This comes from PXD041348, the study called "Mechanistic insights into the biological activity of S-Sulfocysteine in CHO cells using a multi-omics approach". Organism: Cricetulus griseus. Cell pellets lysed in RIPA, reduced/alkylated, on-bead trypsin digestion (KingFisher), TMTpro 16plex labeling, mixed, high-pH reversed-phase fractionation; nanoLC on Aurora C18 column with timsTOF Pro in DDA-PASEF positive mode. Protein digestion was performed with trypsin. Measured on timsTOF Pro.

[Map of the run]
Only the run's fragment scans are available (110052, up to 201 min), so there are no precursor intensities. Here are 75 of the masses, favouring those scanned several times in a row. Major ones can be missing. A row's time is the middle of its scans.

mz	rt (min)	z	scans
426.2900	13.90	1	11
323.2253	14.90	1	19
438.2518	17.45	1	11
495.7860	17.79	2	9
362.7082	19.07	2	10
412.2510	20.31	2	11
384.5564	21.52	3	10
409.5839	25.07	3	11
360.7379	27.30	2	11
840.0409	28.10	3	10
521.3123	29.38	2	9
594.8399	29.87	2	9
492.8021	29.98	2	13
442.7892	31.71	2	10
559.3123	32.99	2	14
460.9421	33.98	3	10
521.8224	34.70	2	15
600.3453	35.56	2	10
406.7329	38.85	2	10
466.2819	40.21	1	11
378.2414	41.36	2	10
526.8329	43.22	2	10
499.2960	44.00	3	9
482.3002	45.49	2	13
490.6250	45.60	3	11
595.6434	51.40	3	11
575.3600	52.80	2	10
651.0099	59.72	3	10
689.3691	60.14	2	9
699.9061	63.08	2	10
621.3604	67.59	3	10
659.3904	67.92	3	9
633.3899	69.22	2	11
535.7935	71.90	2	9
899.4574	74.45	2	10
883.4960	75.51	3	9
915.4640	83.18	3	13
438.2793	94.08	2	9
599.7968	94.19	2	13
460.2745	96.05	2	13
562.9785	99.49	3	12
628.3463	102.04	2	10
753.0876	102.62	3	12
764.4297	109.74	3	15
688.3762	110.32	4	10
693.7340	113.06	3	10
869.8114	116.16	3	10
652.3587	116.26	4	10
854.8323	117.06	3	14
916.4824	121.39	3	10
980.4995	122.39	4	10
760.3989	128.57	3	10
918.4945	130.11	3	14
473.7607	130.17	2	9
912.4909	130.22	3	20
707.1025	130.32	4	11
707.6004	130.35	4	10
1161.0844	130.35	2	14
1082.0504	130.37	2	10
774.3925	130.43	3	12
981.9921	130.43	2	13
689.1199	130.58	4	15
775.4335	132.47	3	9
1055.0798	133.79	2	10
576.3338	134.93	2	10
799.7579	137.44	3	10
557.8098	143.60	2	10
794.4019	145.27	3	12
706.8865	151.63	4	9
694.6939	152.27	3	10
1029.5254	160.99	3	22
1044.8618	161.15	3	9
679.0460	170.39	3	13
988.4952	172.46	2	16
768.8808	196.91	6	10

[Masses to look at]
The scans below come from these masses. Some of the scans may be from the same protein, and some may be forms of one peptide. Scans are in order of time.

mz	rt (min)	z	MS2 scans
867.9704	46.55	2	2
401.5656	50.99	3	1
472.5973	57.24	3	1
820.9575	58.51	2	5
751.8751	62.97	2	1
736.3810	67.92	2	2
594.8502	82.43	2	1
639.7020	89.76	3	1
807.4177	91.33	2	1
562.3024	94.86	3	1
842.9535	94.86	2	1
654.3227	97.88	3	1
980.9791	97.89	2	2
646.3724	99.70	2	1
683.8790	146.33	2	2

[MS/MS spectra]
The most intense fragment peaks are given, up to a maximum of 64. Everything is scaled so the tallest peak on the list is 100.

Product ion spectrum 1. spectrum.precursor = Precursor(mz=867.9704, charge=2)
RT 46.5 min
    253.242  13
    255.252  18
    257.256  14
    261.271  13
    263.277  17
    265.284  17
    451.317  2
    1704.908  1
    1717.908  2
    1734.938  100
Top candidate: [TMTpro]-STSQSSESSVK[TMTpro] (prob. 60%)
Protein: CDKN2A-interacting protein isoform X3 (Cdkn2aip, A0A9J7EYW8), if the peptide is right
Peak annotations:
    253.242  13 = n/a
    255.252  18 = n/a
    257.256  14 = n/a
    261.271  13 = n/a
    263.277  17 = n/a
    265.284  17 = n/a
    451.317  2 = y1
    1704.908  1 = n/a
    1717.908  2 = n/a
    1734.938  100 = p

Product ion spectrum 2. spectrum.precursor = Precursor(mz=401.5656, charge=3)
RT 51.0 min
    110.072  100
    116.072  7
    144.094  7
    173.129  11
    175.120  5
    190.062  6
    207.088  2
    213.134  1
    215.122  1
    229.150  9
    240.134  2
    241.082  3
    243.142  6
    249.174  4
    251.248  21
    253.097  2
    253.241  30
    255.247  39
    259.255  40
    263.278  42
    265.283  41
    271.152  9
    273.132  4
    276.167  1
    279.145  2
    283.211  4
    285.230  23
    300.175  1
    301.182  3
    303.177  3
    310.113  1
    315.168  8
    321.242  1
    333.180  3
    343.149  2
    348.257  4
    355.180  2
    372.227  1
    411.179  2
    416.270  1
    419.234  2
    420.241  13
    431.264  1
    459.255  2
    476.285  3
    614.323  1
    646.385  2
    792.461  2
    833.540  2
Top candidate: [TMTpro]-DHGLSLTR (prob. 99%)
Protein: Major facilitator superfamily domain-containing protein 3 (Mfsd3, A0A8C2M8G0)
Peak annotations:
    110.072  100 = immonium H
    116.072  7 = n/a
    144.094  7 = n/a
    173.129  11 = n/a
    175.120  5 = y1
    190.062  6 = n/a
    207.088  2 = n/a
    213.134  1 = n/a
    215.122  1 = n/a
    229.150  9 = n/a
    240.134  2 = n/a
    241.082  3 = n/a
    243.142  6 = n/a
    249.174  4 = n/a
    251.248  21 = n/a
    253.097  2 = n/a
    253.241  30 = n/a
    255.247  39 = n/a
    259.255  40 = n/a
    263.278  42 = n/a
    265.283  41 = n/a
    271.152  9 = n/a
    273.132  4 = n/a
    276.167  1 = y2
    279.145  2 = n/a
    283.211  4 = n/a
    285.230  23 = n/a
    300.175  1 = n/a
    301.182  3 = n/a
    303.177  3 = n/a
    310.113  1 = n/a
    315.168  8 = n/a
    321.242  1 = n/a
    333.180  3 = n/a
    343.149  2 = n/a
    348.257  4 = n/a
    355.180  2 = n/a
    372.227  1 = y3-17
    411.179  2 = n/a
    416.270  1 = n/a
    419.234  2 = n/a
    420.241  13 = b1
    431.264  1 = n/a
    459.255  2 = y4-17
    476.285  3 = y4
    614.323  1 = b3
    646.385  2 = y6
    792.461  2 = n/a
    833.540  2 = n/a

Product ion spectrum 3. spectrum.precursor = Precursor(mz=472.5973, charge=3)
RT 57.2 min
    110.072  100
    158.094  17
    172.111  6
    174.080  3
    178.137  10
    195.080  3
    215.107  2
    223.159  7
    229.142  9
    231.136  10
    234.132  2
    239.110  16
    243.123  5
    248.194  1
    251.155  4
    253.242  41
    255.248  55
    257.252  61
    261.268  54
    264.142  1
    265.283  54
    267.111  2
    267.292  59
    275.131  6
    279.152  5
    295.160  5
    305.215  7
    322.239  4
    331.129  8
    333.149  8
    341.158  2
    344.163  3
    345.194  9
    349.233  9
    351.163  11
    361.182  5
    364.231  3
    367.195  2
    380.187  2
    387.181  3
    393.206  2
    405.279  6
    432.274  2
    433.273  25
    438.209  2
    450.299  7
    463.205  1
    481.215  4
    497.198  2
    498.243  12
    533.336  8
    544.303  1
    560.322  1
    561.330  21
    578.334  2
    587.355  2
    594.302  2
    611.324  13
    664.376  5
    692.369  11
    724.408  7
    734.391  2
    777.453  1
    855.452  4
Top candidate: [TMTpro]-QQMLLHEGR (prob. 99%)
Protein: Hexosyltransferase (B3galt6, A0A061IHN4)
Peak annotations:
    110.072  100 = immonium H
    158.094  17 = y1-17
    172.111  6 = n/a
    174.080  3 = n/a
    178.137  10 = n/a
    195.080  3 = n/a
    215.107  2 = n/a
    223.159  7 = n/a
    229.142  9 = n/a
    231.136  10 = n/a
    234.132  2 = n/a
    239.110  16 = n/a
    243.123  5 = n/a
    248.194  1 = n/a
    251.155  4 = n/a
    253.242  41 = n/a
    255.248  55 = n/a
    257.252  61 = n/a
    261.268  54 = n/a
    264.142  1 = n/a
    265.283  54 = n/a
    267.111  2 = n/a
    267.292  59 = n/a
    275.131  6 = n/a
    279.152  5 = n/a
    295.160  5 = n/a
    305.215  7 = whole tag
    322.239  4 = n/a
    331.129  8 = n/a
    333.149  8 = n/a
    341.158  2 = n/a
    344.163  3 = n/a
    345.194  9 = n/a
    349.233  9 = n/a
    351.163  11 = n/a
    361.182  5 = y3
    364.231  3 = LLH internal
    367.195  2 = n/a
    380.187  2 = n/a
    387.181  3 = n/a
    393.206  2 = n/a
    405.279  6 = a1
    432.274  2 = n/a
    433.273  25 = b1
    438.209  2 = n/a
    450.299  7 = n/a
    463.205  1 = n/a
    481.215  4 = y4-17
    497.198  2 = n/a
    498.243  12 = y4
    533.336  8 = a2
    544.303  1 = b2-17
    560.322  1 = n/a
    561.330  21 = b2
    578.334  2 = n/a
    587.355  2 = n/a
    594.302  2 = y5-17
    611.324  13 = y5
    664.376  5 = a3
    692.369  11 = b3
    724.408  7 = y6
    734.391  2 = n/a
    777.453  1 = n/a
    855.452  4 = y7

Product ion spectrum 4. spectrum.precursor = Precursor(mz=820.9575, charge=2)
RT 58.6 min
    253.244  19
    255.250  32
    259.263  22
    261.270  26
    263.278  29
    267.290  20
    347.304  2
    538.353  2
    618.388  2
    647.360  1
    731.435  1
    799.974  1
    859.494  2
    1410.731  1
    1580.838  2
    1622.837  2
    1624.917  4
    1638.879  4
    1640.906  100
Top candidate: [TMTpro]-ALQNQEDSK[TMTpro] (prob. 90%)
Protein: G-patch domain and KOW motifs-containing protein (Gpkow, G3HNC0)
Peak annotations:
    253.244  19 = n/a
    255.250  32 = n/a
    259.263  22 = n/a
    261.270  26 = n/a
    263.278  29 = n/a
    267.290  20 = n/a
    347.304  2 = n/a
    538.353  2 = y2
    618.388  2 = n/a
    647.360  1 = n/a
    731.435  1 = b4
    799.974  1 = n/a
    859.494  2 = b5
    1410.731  1 = n/a
    1580.838  2 = n/a
    1622.837  2 = n/a
    1624.917  4 = n/a
    1638.879  4 = n/a
    1640.906  100 = p

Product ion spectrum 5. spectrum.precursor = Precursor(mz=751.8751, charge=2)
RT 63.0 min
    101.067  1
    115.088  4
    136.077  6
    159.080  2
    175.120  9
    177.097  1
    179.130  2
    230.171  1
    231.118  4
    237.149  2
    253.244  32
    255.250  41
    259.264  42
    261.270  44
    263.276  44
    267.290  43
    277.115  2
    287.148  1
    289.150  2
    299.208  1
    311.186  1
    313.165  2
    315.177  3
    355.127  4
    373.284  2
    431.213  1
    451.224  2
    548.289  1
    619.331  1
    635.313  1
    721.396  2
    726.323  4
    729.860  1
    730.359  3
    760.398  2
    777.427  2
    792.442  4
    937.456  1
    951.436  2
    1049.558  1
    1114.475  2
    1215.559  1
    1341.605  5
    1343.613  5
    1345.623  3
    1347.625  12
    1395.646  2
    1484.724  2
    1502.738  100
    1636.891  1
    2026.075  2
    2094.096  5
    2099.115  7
Top candidate: [TMTpro]-TC[Carbamidomethyl]C[Carbamidomethyl]PQYTIR (prob. 90%)
Protein: Arginyl-tRNA--protein transferase 1 (Ate1, A0A8C2MA08)
Peak annotations:
    101.067  1 = n/a
    115.088  4 = n/a
    136.077  6 = immonium Y
    159.080  2 = n/a
    175.120  9 = y1
    177.097  1 = n/a
    179.130  2 = n/a
    230.171  1 = n/a
    231.118  4 = n/a
    237.149  2 = n/a
    253.244  32 = n/a
    255.250  41 = n/a
    259.264  42 = n/a
    261.270  44 = n/a
    263.276  44 = n/a
    267.290  43 = n/a
    277.115  2 = n/a
    287.148  1 = n/a
    289.150  2 = n/a
    299.208  1 = n/a
    311.186  1 = n/a
    313.165  2 = n/a
    315.177  3 = n/a
    355.127  4 = n/a
    373.284  2 = n/a
    431.213  1 = n/a
    451.224  2 = n/a
    548.289  1 = b2-18
    619.331  1 = n/a
    635.313  1 = n/a
    721.396  2 = n/a
    726.323  4 = b3
    729.860  1 = n/a
    730.359  3 = n/a
    760.398  2 = y6-17
    777.427  2 = y6
    792.442  4 = n/a
    937.456  1 = y7
    951.436  2 = b5
    1049.558  1 = n/a
    1114.475  2 = n/a
    1215.559  1 = b7
    1341.605  5 = n/a
    1343.613  5 = n/a
    1345.623  3 = n/a
    1347.625  12 = n/a
    1395.646  2 = n/a
    1484.724  2 = n/a
    1502.738  100 = p
    1636.891  1 = n/a
    2026.075  2 = n/a
    2094.096  5 = n/a
    2099.115  7 = n/a

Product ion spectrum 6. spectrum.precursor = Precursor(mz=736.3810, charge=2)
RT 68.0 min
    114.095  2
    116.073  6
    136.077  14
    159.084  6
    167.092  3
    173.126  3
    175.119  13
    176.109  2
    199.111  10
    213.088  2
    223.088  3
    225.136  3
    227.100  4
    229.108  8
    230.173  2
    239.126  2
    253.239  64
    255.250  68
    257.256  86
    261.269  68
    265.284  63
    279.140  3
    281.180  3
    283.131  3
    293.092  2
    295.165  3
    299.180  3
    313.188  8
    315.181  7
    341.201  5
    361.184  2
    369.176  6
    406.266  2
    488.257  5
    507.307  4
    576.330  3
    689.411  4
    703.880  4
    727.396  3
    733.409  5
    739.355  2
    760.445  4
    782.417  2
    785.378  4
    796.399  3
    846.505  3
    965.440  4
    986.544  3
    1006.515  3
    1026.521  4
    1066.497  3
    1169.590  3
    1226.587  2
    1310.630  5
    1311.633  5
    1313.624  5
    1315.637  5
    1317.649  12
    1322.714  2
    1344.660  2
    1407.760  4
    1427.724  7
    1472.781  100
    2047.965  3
Top candidate: [TMTpro]-TTPEIC[Carbamidomethyl]YQR (prob. 90%)
Protein: Thymidine kinase 2, mitochondrial (H671_3g11171, A0A061ICV1)
Peak annotations:
    114.095  2 = n/a
    116.073  6 = n/a
    136.077  14 = immonium Y
    159.084  6 = n/a
    167.092  3 = n/a
    173.126  3 = n/a
    175.119  13 = y1
    176.109  2 = n/a
    199.111  10 = n/a
    213.088  2 = n/a
    223.088  3 = n/a
    225.136  3 = n/a
    227.100  4 = n/a
    229.108  8 = n/a
    230.173  2 = n/a
    239.126  2 = n/a
    253.239  64 = n/a
    255.250  68 = n/a
    257.256  86 = n/a
    261.269  68 = n/a
    265.284  63 = n/a
    279.140  3 = n/a
    281.180  3 = n/a
    283.131  3 = n/a
    293.092  2 = n/a
    295.165  3 = n/a
    299.180  3 = n/a
    313.188  8 = n/a
    315.181  7 = n/a
    341.201  5 = n/a
    361.184  2 = n/a
    369.176  6 = n/a
    406.266  2 = b1
    488.257  5 = n/a
    507.307  4 = b2
    576.330  3 = n/a
    689.411  4 = n/a
    703.880  4 = n/a
    727.396  3 = n/a
    733.409  5 = b4
    739.355  2 = y5
    760.445  4 = n/a
    782.417  2 = n/a
    785.378  4 = n/a
    796.399  3 = n/a
    846.505  3 = b5
    965.440  4 = y7
    986.544  3 = n/a
    1006.515  3 = b6
    1026.521  4 = n/a
    1066.497  3 = y8
    1169.590  3 = b7
    1226.587  2 = n/a
    1310.630  5 = n/a
    1311.633  5 = n/a
    1313.624  5 = n/a
    1315.637  5 = n/a
    1317.649  12 = n/a
    1322.714  2 = n/a
    1344.660  2 = n/a
    1407.760  4 = n/a
    1427.724  7 = n/a
    1472.781  100 = n/a
    2047.965  3 = n/a

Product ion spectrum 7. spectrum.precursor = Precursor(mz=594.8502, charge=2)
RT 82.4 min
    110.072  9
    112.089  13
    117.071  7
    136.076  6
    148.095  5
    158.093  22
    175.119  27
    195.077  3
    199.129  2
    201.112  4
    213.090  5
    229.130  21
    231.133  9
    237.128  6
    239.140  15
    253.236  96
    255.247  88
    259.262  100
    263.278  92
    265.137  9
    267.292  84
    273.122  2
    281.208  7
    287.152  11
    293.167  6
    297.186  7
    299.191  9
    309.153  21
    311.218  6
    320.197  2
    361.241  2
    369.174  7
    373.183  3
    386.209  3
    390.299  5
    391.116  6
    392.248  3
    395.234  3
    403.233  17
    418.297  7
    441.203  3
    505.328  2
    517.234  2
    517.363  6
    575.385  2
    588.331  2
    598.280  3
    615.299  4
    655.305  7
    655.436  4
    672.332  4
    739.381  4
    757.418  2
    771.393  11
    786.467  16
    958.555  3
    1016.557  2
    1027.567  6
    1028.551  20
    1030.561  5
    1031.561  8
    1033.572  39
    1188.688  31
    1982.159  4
Top candidate: [TMTpro]-IVGPDIDR (prob. 90%)
Protein: Signal transducer and activator of transcription (Stat1, G3I9F9)
Peak annotations:
    110.072  9 = n/a
    112.089  13 = n/a
    117.071  7 = n/a
    136.076  6 = n/a
    148.095  5 = n/a
    158.093  22 = y1-17
    175.119  27 = y1
    195.077  3 = n/a
    199.129  2 = n/a
    201.112  4 = n/a
    213.090  5 = n/a
    229.130  21 = n/a
    231.133  9 = n/a
    237.128  6 = n/a
    239.140  15 = n/a
    253.236  96 = n/a
    255.247  88 = n/a
    259.262  100 = n/a
    263.278  92 = n/a
    265.137  9 = n/a
    267.292  84 = n/a
    273.122  2 = y2-17
    281.208  7 = n/a
    287.152  11 = n/a
    293.167  6 = n/a
    297.186  7 = n/a
    299.191  9 = n/a
    309.153  21 = n/a
    311.218  6 = n/a
    320.197  2 = n/a
    361.241  2 = n/a
    369.174  7 = n/a
    373.183  3 = n/a
    386.209  3 = y7(2+)
    390.299  5 = a1
    391.116  6 = n/a
    392.248  3 = n/a
    395.234  3 = n/a
    403.233  17 = y3
    418.297  7 = b1
    441.203  3 = n/a
    505.328  2 = n/a
    517.234  2 = n/a
    517.363  6 = b2
    575.385  2 = n/a
    588.331  2 = n/a
    598.280  3 = y5-17
    615.299  4 = y5
    655.305  7 = y6-17
    655.436  4 = n/a
    672.332  4 = y6
    739.381  4 = n/a
    757.418  2 = n/a
    771.393  11 = y7
    786.467  16 = b5
    958.555  3 = n/a
    1016.557  2 = n/a
    1027.567  6 = n/a
    1028.551  20 = n/a
    1030.561  5 = n/a
    1031.561  8 = n/a
    1033.572  39 = n/a
    1188.688  31 = p
    1982.159  4 = n/a

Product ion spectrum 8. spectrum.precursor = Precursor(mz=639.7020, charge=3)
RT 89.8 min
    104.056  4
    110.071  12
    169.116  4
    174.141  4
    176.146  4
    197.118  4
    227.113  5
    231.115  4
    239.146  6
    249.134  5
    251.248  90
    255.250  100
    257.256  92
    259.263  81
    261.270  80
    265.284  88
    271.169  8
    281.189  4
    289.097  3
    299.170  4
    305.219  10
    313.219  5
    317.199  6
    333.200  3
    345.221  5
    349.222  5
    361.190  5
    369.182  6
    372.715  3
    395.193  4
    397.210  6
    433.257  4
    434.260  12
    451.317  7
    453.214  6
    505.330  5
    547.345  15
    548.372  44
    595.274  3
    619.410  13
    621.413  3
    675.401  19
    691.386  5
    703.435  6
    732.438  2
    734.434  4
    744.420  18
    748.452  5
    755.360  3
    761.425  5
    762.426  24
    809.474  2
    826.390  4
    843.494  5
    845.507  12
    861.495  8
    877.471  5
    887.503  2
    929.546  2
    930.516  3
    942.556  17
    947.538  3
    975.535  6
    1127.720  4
Top candidate: [TMTpro]-ELQSVNPPEAPK[TMTpro] (prob. 99%)
Protein: G-patch domain and KOW motifs-containing protein (Gpkow, G3HNC0)
Peak annotations:
    104.056  4 = n/a
    110.071  12 = n/a
    169.116  4 = n/a
    174.141  4 = n/a
    176.146  4 = n/a
    197.118  4 = n/a
    227.113  5 = n/a
    231.115  4 = n/a
    239.146  6 = n/a
    249.134  5 = n/a
    251.248  90 = n/a
    255.250  100 = n/a
    257.256  92 = n/a
    259.263  81 = n/a
    261.270  80 = n/a
    265.284  88 = n/a
    271.169  8 = n/a
    281.189  4 = n/a
    289.097  3 = n/a
    299.170  4 = n/a
    305.219  10 = n/a
    313.219  5 = n/a
    317.199  6 = n/a
    333.200  3 = n/a
    345.221  5 = n/a
    349.222  5 = n/a
    361.190  5 = n/a
    369.182  6 = n/a
    372.715  3 = n/a
    395.193  4 = PPEA internal
    397.210  6 = n/a
    433.257  4 = n/a
    434.260  12 = b1
    451.317  7 = y1
    453.214  6 = n/a
    505.330  5 = n/a
    547.345  15 = b2
    548.372  44 = y2
    595.274  3 = n/a
    619.410  13 = y3
    621.413  3 = n/a
    675.401  19 = b3
    691.386  5 = n/a
    703.435  6 = n/a
    732.438  2 = n/a
    734.434  4 = a4
    744.420  18 = b4-18
    748.452  5 = y4
    755.360  3 = n/a
    761.425  5 = n/a
    762.426  24 = b4
    809.474  2 = n/a
    826.390  4 = n/a
    843.494  5 = b5-18
    845.507  12 = y5
    861.495  8 = b5
    877.471  5 = n/a
    887.503  2 = n/a
    929.546  2 = n/a
    930.516  3 = n/a
    942.556  17 = y6
    947.538  3 = n/a
    975.535  6 = b6
    1127.720  4 = n/a

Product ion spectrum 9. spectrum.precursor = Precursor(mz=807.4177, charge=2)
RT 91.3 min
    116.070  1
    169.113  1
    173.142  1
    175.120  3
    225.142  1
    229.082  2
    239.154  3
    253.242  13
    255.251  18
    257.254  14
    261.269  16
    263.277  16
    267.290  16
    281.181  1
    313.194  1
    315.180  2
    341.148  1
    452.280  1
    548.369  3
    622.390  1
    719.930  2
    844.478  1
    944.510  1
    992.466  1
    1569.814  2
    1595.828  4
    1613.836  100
Top candidate: [TMTpro]-FAVGTSGLGSEER (prob. 90%)
Protein: Hexosyltransferase (B3galt6, A0A061IHN4)
Peak annotations:
    116.070  1 = n/a
    169.113  1 = n/a
    173.142  1 = n/a
    175.120  3 = y1
    225.142  1 = n/a
    229.082  2 = n/a
    239.154  3 = n/a
    253.242  13 = n/a
    255.251  18 = n/a
    257.254  14 = n/a
    261.269  16 = n/a
    263.277  16 = n/a
    267.290  16 = n/a
    281.181  1 = n/a
    313.194  1 = n/a
    315.180  2 = n/a
    341.148  1 = n/a
    452.280  1 = b1
    548.369  3 = n/a
    622.390  1 = b3
    719.930  2 = n/a
    844.478  1 = n/a
    944.510  1 = n/a
    992.466  1 = y10
    1569.814  2 = n/a
    1595.828  4 = n/a
    1613.836  100 = p

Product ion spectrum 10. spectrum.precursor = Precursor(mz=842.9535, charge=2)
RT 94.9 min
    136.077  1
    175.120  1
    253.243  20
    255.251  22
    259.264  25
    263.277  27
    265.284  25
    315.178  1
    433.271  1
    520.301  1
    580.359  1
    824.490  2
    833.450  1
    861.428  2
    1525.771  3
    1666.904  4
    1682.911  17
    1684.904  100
Top candidate: [TMTpro]-QSPEDMLEK[TMTpro] (prob. 90%)
Protein: Hexosyltransferase (B3galt6, A0A061IHN4)
Peak annotations:
    136.077  1 = n/a
    175.120  1 = n/a
    253.243  20 = n/a
    255.251  22 = n/a
    259.264  25 = n/a
    263.277  27 = n/a
    265.284  25 = n/a
    315.178  1 = n/a
    433.271  1 = b1
    520.301  1 = b2
    580.359  1 = y2
    824.490  2 = y4
    833.450  1 = n/a
    861.428  2 = b5
    1525.771  3 = n/a
    1666.904  4 = n/a
    1682.911  17 = n/a
    1684.904  100 = p

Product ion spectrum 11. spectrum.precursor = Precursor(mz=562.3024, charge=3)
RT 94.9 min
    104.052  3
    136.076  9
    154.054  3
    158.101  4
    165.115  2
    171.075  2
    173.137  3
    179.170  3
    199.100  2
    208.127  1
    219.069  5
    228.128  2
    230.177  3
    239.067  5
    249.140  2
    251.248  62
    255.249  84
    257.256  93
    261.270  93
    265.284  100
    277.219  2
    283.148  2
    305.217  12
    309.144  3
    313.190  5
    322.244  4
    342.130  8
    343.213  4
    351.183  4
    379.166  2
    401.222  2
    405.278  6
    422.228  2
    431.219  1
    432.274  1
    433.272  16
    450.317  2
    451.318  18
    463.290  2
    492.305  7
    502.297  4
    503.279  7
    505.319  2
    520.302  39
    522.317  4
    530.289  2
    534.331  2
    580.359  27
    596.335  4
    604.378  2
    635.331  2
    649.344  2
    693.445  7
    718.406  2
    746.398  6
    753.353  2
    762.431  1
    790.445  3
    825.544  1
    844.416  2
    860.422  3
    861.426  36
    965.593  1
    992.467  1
Same neutral mass as scan 10, in a different charge state and at about the same time. The peaks in common include that scan's b1, b2, b5 and y2.
Top candidate: [TMTpro]-QSPEDMLEK[TMTpro] (prob. 90%)
Protein: Hexosyltransferase (B3galt6, A0A061IHN4)
Peak annotations:
    104.052  3 = immonium M
    136.076  9 = n/a
    154.054  3 = n/a
    158.101  4 = n/a
    165.115  2 = n/a
    171.075  2 = n/a
    173.137  3 = n/a
    179.170  3 = n/a
    199.100  2 = n/a
    208.127  1 = n/a
    219.069  5 = n/a
    228.128  2 = n/a
    230.177  3 = n/a
    239.067  5 = n/a
    249.140  2 = n/a
    251.248  62 = n/a
    255.249  84 = n/a
    257.256  93 = n/a
    261.270  93 = n/a
    265.284  100 = n/a
    277.219  2 = n/a
    283.148  2 = n/a
    305.217  12 = n/a
    309.144  3 = n/a
    313.190  5 = n/a
    322.244  4 = n/a
    342.130  8 = PED internal
    343.213  4 = n/a
    351.183  4 = n/a
    379.166  2 = n/a
    401.222  2 = n/a
    405.278  6 = a1
    422.228  2 = n/a
    431.219  1 = n/a
    432.274  1 = n/a
    433.272  16 = b1
    450.317  2 = n/a
    451.318  18 = y1
    463.290  2 = n/a
    492.305  7 = a2
    502.297  4 = b2-18
    503.279  7 = b2-17
    505.319  2 = n/a
    520.302  39 = b2
    522.317  4 = n/a
    530.289  2 = n/a
    534.331  2 = n/a
    580.359  27 = y2
    596.335  4 = n/a
    604.378  2 = n/a
    635.331  2 = n/a
    649.344  2 = n/a
    693.445  7 = y3
    718.406  2 = a4
    746.398  6 = b4
    753.353  2 = n/a
    762.431  1 = n/a
    790.445  3 = n/a
    825.544  1 = n/a
    844.416  2 = n/a
    860.422  3 = n/a
    861.426  36 = b5
    965.593  1 = n/a
    992.467  1 = b6

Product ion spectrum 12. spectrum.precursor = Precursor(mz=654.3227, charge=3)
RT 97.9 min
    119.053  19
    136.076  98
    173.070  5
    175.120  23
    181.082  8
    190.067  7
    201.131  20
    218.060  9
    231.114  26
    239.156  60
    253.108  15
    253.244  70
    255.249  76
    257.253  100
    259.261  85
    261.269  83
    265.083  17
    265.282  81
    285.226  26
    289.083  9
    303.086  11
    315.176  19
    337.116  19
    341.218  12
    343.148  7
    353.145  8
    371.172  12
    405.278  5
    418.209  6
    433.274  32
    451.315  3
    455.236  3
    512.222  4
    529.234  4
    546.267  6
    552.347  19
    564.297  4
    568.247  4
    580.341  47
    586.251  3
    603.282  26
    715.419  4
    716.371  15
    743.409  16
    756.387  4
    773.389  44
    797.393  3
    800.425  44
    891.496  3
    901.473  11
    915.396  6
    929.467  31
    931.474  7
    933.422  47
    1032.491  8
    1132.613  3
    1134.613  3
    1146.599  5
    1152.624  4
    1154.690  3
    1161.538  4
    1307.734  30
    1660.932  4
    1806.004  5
Top candidate: [TMTpro]-QFYGEVC[Carbamidomethyl]GLGQQDR (prob. 99%)
Protein: CDP-diacylglycerol--glycerol-3-phosphate 3-phosphatidyltransferase, mitochondrial (PGS1, Q9Z2Z7)
Peak annotations:
    119.053  19 = n/a
    136.076  98 = immonium Y
    173.070  5 = n/a
    175.120  23 = y1
    181.082  8 = n/a
    190.067  7 = n/a
    201.131  20 = n/a
    218.060  9 = n/a
    231.114  26 = n/a
    239.156  60 = n/a
    253.108  15 = n/a
    253.244  70 = n/a
    255.249  76 = n/a
    257.253  100 = n/a
    259.261  85 = n/a
    261.269  83 = n/a
    265.083  17 = n/a
    265.282  81 = n/a
    285.226  26 = n/a
    289.083  9 = n/a
    303.086  11 = n/a
    315.176  19 = n/a
    337.116  19 = n/a
    341.218  12 = n/a
    343.148  7 = n/a
    353.145  8 = n/a
    371.172  12 = n/a
    405.278  5 = a1
    418.209  6 = y3
    433.274  32 = b1
    451.315  3 = n/a
    455.236  3 = n/a
    512.222  4 = n/a
    529.234  4 = y4-17
    546.267  6 = y4
    552.347  19 = a2
    564.297  4 = n/a
    568.247  4 = n/a
    580.341  47 = b2
    586.251  3 = y5-17
    603.282  26 = y5
    715.419  4 = a3
    716.371  15 = y6
    743.409  16 = b3
    756.387  4 = n/a
    773.389  44 = y7
    797.393  3 = n/a
    800.425  44 = b4
    891.496  3 = n/a
    901.473  11 = a5
    915.396  6 = y8-18
    929.467  31 = b5
    931.474  7 = n/a
    933.422  47 = y8
    1032.491  8 = y9
    1132.613  3 = n/a
    1134.613  3 = n/a
    1146.599  5 = n/a
    1152.624  4 = n/a
    1154.690  3 = n/a
    1161.538  4 = y10
    1307.734  30 = n/a
    1660.932  4 = n/a
    1806.004  5 = n/a

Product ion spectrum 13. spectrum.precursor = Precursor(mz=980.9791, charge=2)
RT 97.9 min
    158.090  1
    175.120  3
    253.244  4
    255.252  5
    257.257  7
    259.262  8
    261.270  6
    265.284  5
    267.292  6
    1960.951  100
Top candidate: [TMTpro]-QFYGEVC[Carbamidomethyl]GLGQQDR (prob. 60%)
Protein: CDP-diacylglycerol--glycerol-3-phosphate 3-phosphatidyltransferase, mitochondrial (PGS1, Q9Z2Z7), if the peptide is right
Peak annotations:
    158.090  1 = y1-17
    175.120  3 = y1
    253.244  4 = n/a
    255.252  5 = n/a
    257.257  7 = n/a
    259.262  8 = n/a
    261.270  6 = n/a
    265.284  5 = n/a
    267.292  6 = n/a
    1960.951  100 = p

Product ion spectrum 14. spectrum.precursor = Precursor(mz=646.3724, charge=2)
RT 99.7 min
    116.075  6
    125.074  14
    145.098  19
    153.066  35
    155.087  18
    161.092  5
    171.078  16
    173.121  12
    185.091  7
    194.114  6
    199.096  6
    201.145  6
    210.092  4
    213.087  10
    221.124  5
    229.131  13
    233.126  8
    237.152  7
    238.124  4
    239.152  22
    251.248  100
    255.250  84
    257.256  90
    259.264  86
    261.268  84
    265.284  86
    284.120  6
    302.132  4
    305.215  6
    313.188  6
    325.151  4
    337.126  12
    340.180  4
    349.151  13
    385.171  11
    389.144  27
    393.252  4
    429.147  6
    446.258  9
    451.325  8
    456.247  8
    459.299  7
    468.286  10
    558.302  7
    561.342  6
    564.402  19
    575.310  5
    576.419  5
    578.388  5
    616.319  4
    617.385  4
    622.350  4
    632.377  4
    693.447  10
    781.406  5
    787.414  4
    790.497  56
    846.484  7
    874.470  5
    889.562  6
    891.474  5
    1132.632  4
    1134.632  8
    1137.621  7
Top candidate: [Acetyl]-STATVPELK[TMTpro] (prob. 90%)
Protein: Tudor-interacting repair regulator protein (Nudt16l1, G3HS57)
Peak annotations:
    116.075  6 = n/a
    125.074  14 = n/a
    145.098  19 = n/a
    153.066  35 = n/a
    155.087  18 = n/a
    161.092  5 = n/a
    171.078  16 = n/a
    173.121  12 = n/a
    185.091  7 = n/a
    194.114  6 = n/a
    199.096  6 = n/a
    201.145  6 = n/a
    210.092  4 = n/a
    213.087  10 = b2-18
    221.124  5 = n/a
    229.131  13 = n/a
    233.126  8 = n/a
    237.152  7 = n/a
    238.124  4 = n/a
    239.152  22 = n/a
    251.248  100 = n/a
    255.250  84 = n/a
    257.256  90 = n/a
    259.264  86 = n/a
    261.268  84 = n/a
    265.284  86 = n/a
    284.120  6 = b3-18
    302.132  4 = b3
    305.215  6 = whole tag
    313.188  6 = n/a
    325.151  4 = n/a
    337.126  12 = n/a
    340.180  4 = n/a
    349.151  13 = n/a
    385.171  11 = b4-18
    389.144  27 = n/a
    393.252  4 = n/a
    429.147  6 = n/a
    446.258  9 = n/a
    451.325  8 = y1
    456.247  8 = n/a
    459.299  7 = n/a
    468.286  10 = n/a
    558.302  7 = n/a
    561.342  6 = n/a
    564.402  19 = y2
    575.310  5 = n/a
    576.419  5 = n/a
    578.388  5 = n/a
    616.319  4 = n/a
    617.385  4 = n/a
    622.350  4 = n/a
    632.377  4 = n/a
    693.447  10 = y3
    781.406  5 = n/a
    787.414  4 = n/a
    790.497  56 = y4
    846.484  7 = n/a
    874.470  5 = n/a
    889.562  6 = y5
    891.474  5 = n/a
    1132.632  4 = n/a
    1134.632  8 = n/a
    1137.621  7 = n/a

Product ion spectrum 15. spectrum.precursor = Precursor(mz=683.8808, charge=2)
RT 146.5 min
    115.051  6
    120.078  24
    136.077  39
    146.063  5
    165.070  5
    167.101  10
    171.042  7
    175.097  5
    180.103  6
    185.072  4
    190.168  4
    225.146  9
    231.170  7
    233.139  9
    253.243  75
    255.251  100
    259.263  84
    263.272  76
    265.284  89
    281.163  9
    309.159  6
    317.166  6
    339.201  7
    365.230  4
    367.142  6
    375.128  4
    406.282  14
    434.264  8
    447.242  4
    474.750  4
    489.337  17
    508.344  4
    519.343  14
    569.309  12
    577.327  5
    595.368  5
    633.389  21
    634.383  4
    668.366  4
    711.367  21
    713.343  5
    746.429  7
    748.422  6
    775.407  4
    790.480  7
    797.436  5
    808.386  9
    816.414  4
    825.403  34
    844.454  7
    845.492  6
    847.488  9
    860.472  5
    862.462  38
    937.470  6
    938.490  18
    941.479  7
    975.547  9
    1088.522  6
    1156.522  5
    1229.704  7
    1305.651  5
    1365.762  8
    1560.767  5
Top candidate: unidentified

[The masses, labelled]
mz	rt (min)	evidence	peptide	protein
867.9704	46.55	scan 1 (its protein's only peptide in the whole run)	[TMTpro]-STSQSSESSVK[TMTpro] (uncertain)	Cdkn2aip, if the peptide is right (rests on one peptide)
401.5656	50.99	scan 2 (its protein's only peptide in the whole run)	[TMTpro]-DHGLSLTR	Mfsd3 (rests on one peptide)
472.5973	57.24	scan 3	[TMTpro]-QQMLLHEGR	B3galt6
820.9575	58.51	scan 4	[TMTpro]-ALQNQEDSK[TMTpro]	Gpkow
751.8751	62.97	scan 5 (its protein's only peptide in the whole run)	[TMTpro]-TC[Carbamidomethyl]C[Carbamidomethyl]PQYTIR	Ate1 (rests on one peptide)
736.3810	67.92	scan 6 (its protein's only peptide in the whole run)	[TMTpro]-TTPEIC[Carbamidomethyl]YQR	Thymidine kinase 2, mitochondrial (A0A061ICV1) (rests on one peptide)
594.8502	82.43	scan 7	[TMTpro]-IVGPDIDR	Stat1
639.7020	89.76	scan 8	[TMTpro]-ELQSVNPPEAPK[TMTpro]	Gpkow
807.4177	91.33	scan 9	[TMTpro]-FAVGTSGLGSEER	B3galt6
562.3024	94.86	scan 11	[TMTpro]-QSPEDMLEK[TMTpro]	B3galt6
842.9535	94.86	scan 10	[TMTpro]-QSPEDMLEK[TMTpro]	B3galt6
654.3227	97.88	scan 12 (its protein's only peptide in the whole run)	[TMTpro]-QFYGEVC[Carbamidomethyl]GLGQQDR	PGS1 (rests on one peptide)
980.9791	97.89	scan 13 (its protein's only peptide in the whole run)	[TMTpro]-QFYGEVC[Carbamidomethyl]GLGQQDR (uncertain)	PGS1, if the peptide is right (rests on one peptide)
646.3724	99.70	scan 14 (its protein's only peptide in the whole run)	[Acetyl]-STATVPELK[TMTpro]	Nudt16l1 (rests on one peptide)
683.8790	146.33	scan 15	unknown	-

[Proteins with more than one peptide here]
- Scans 3, 9, 10 and 11: 3 peptides of Hexosyltransferase (B3galt6, A0A061IHN4). These scans cover residues 90-102 and 277-294 of its 325 residues.
- Scans 4 and 8: 2 peptides of G-patch domain and KOW motifs-containing protein (Gpkow, G3HNC0). These scans cover residues 54-65 and 323-331 of its 484 residues.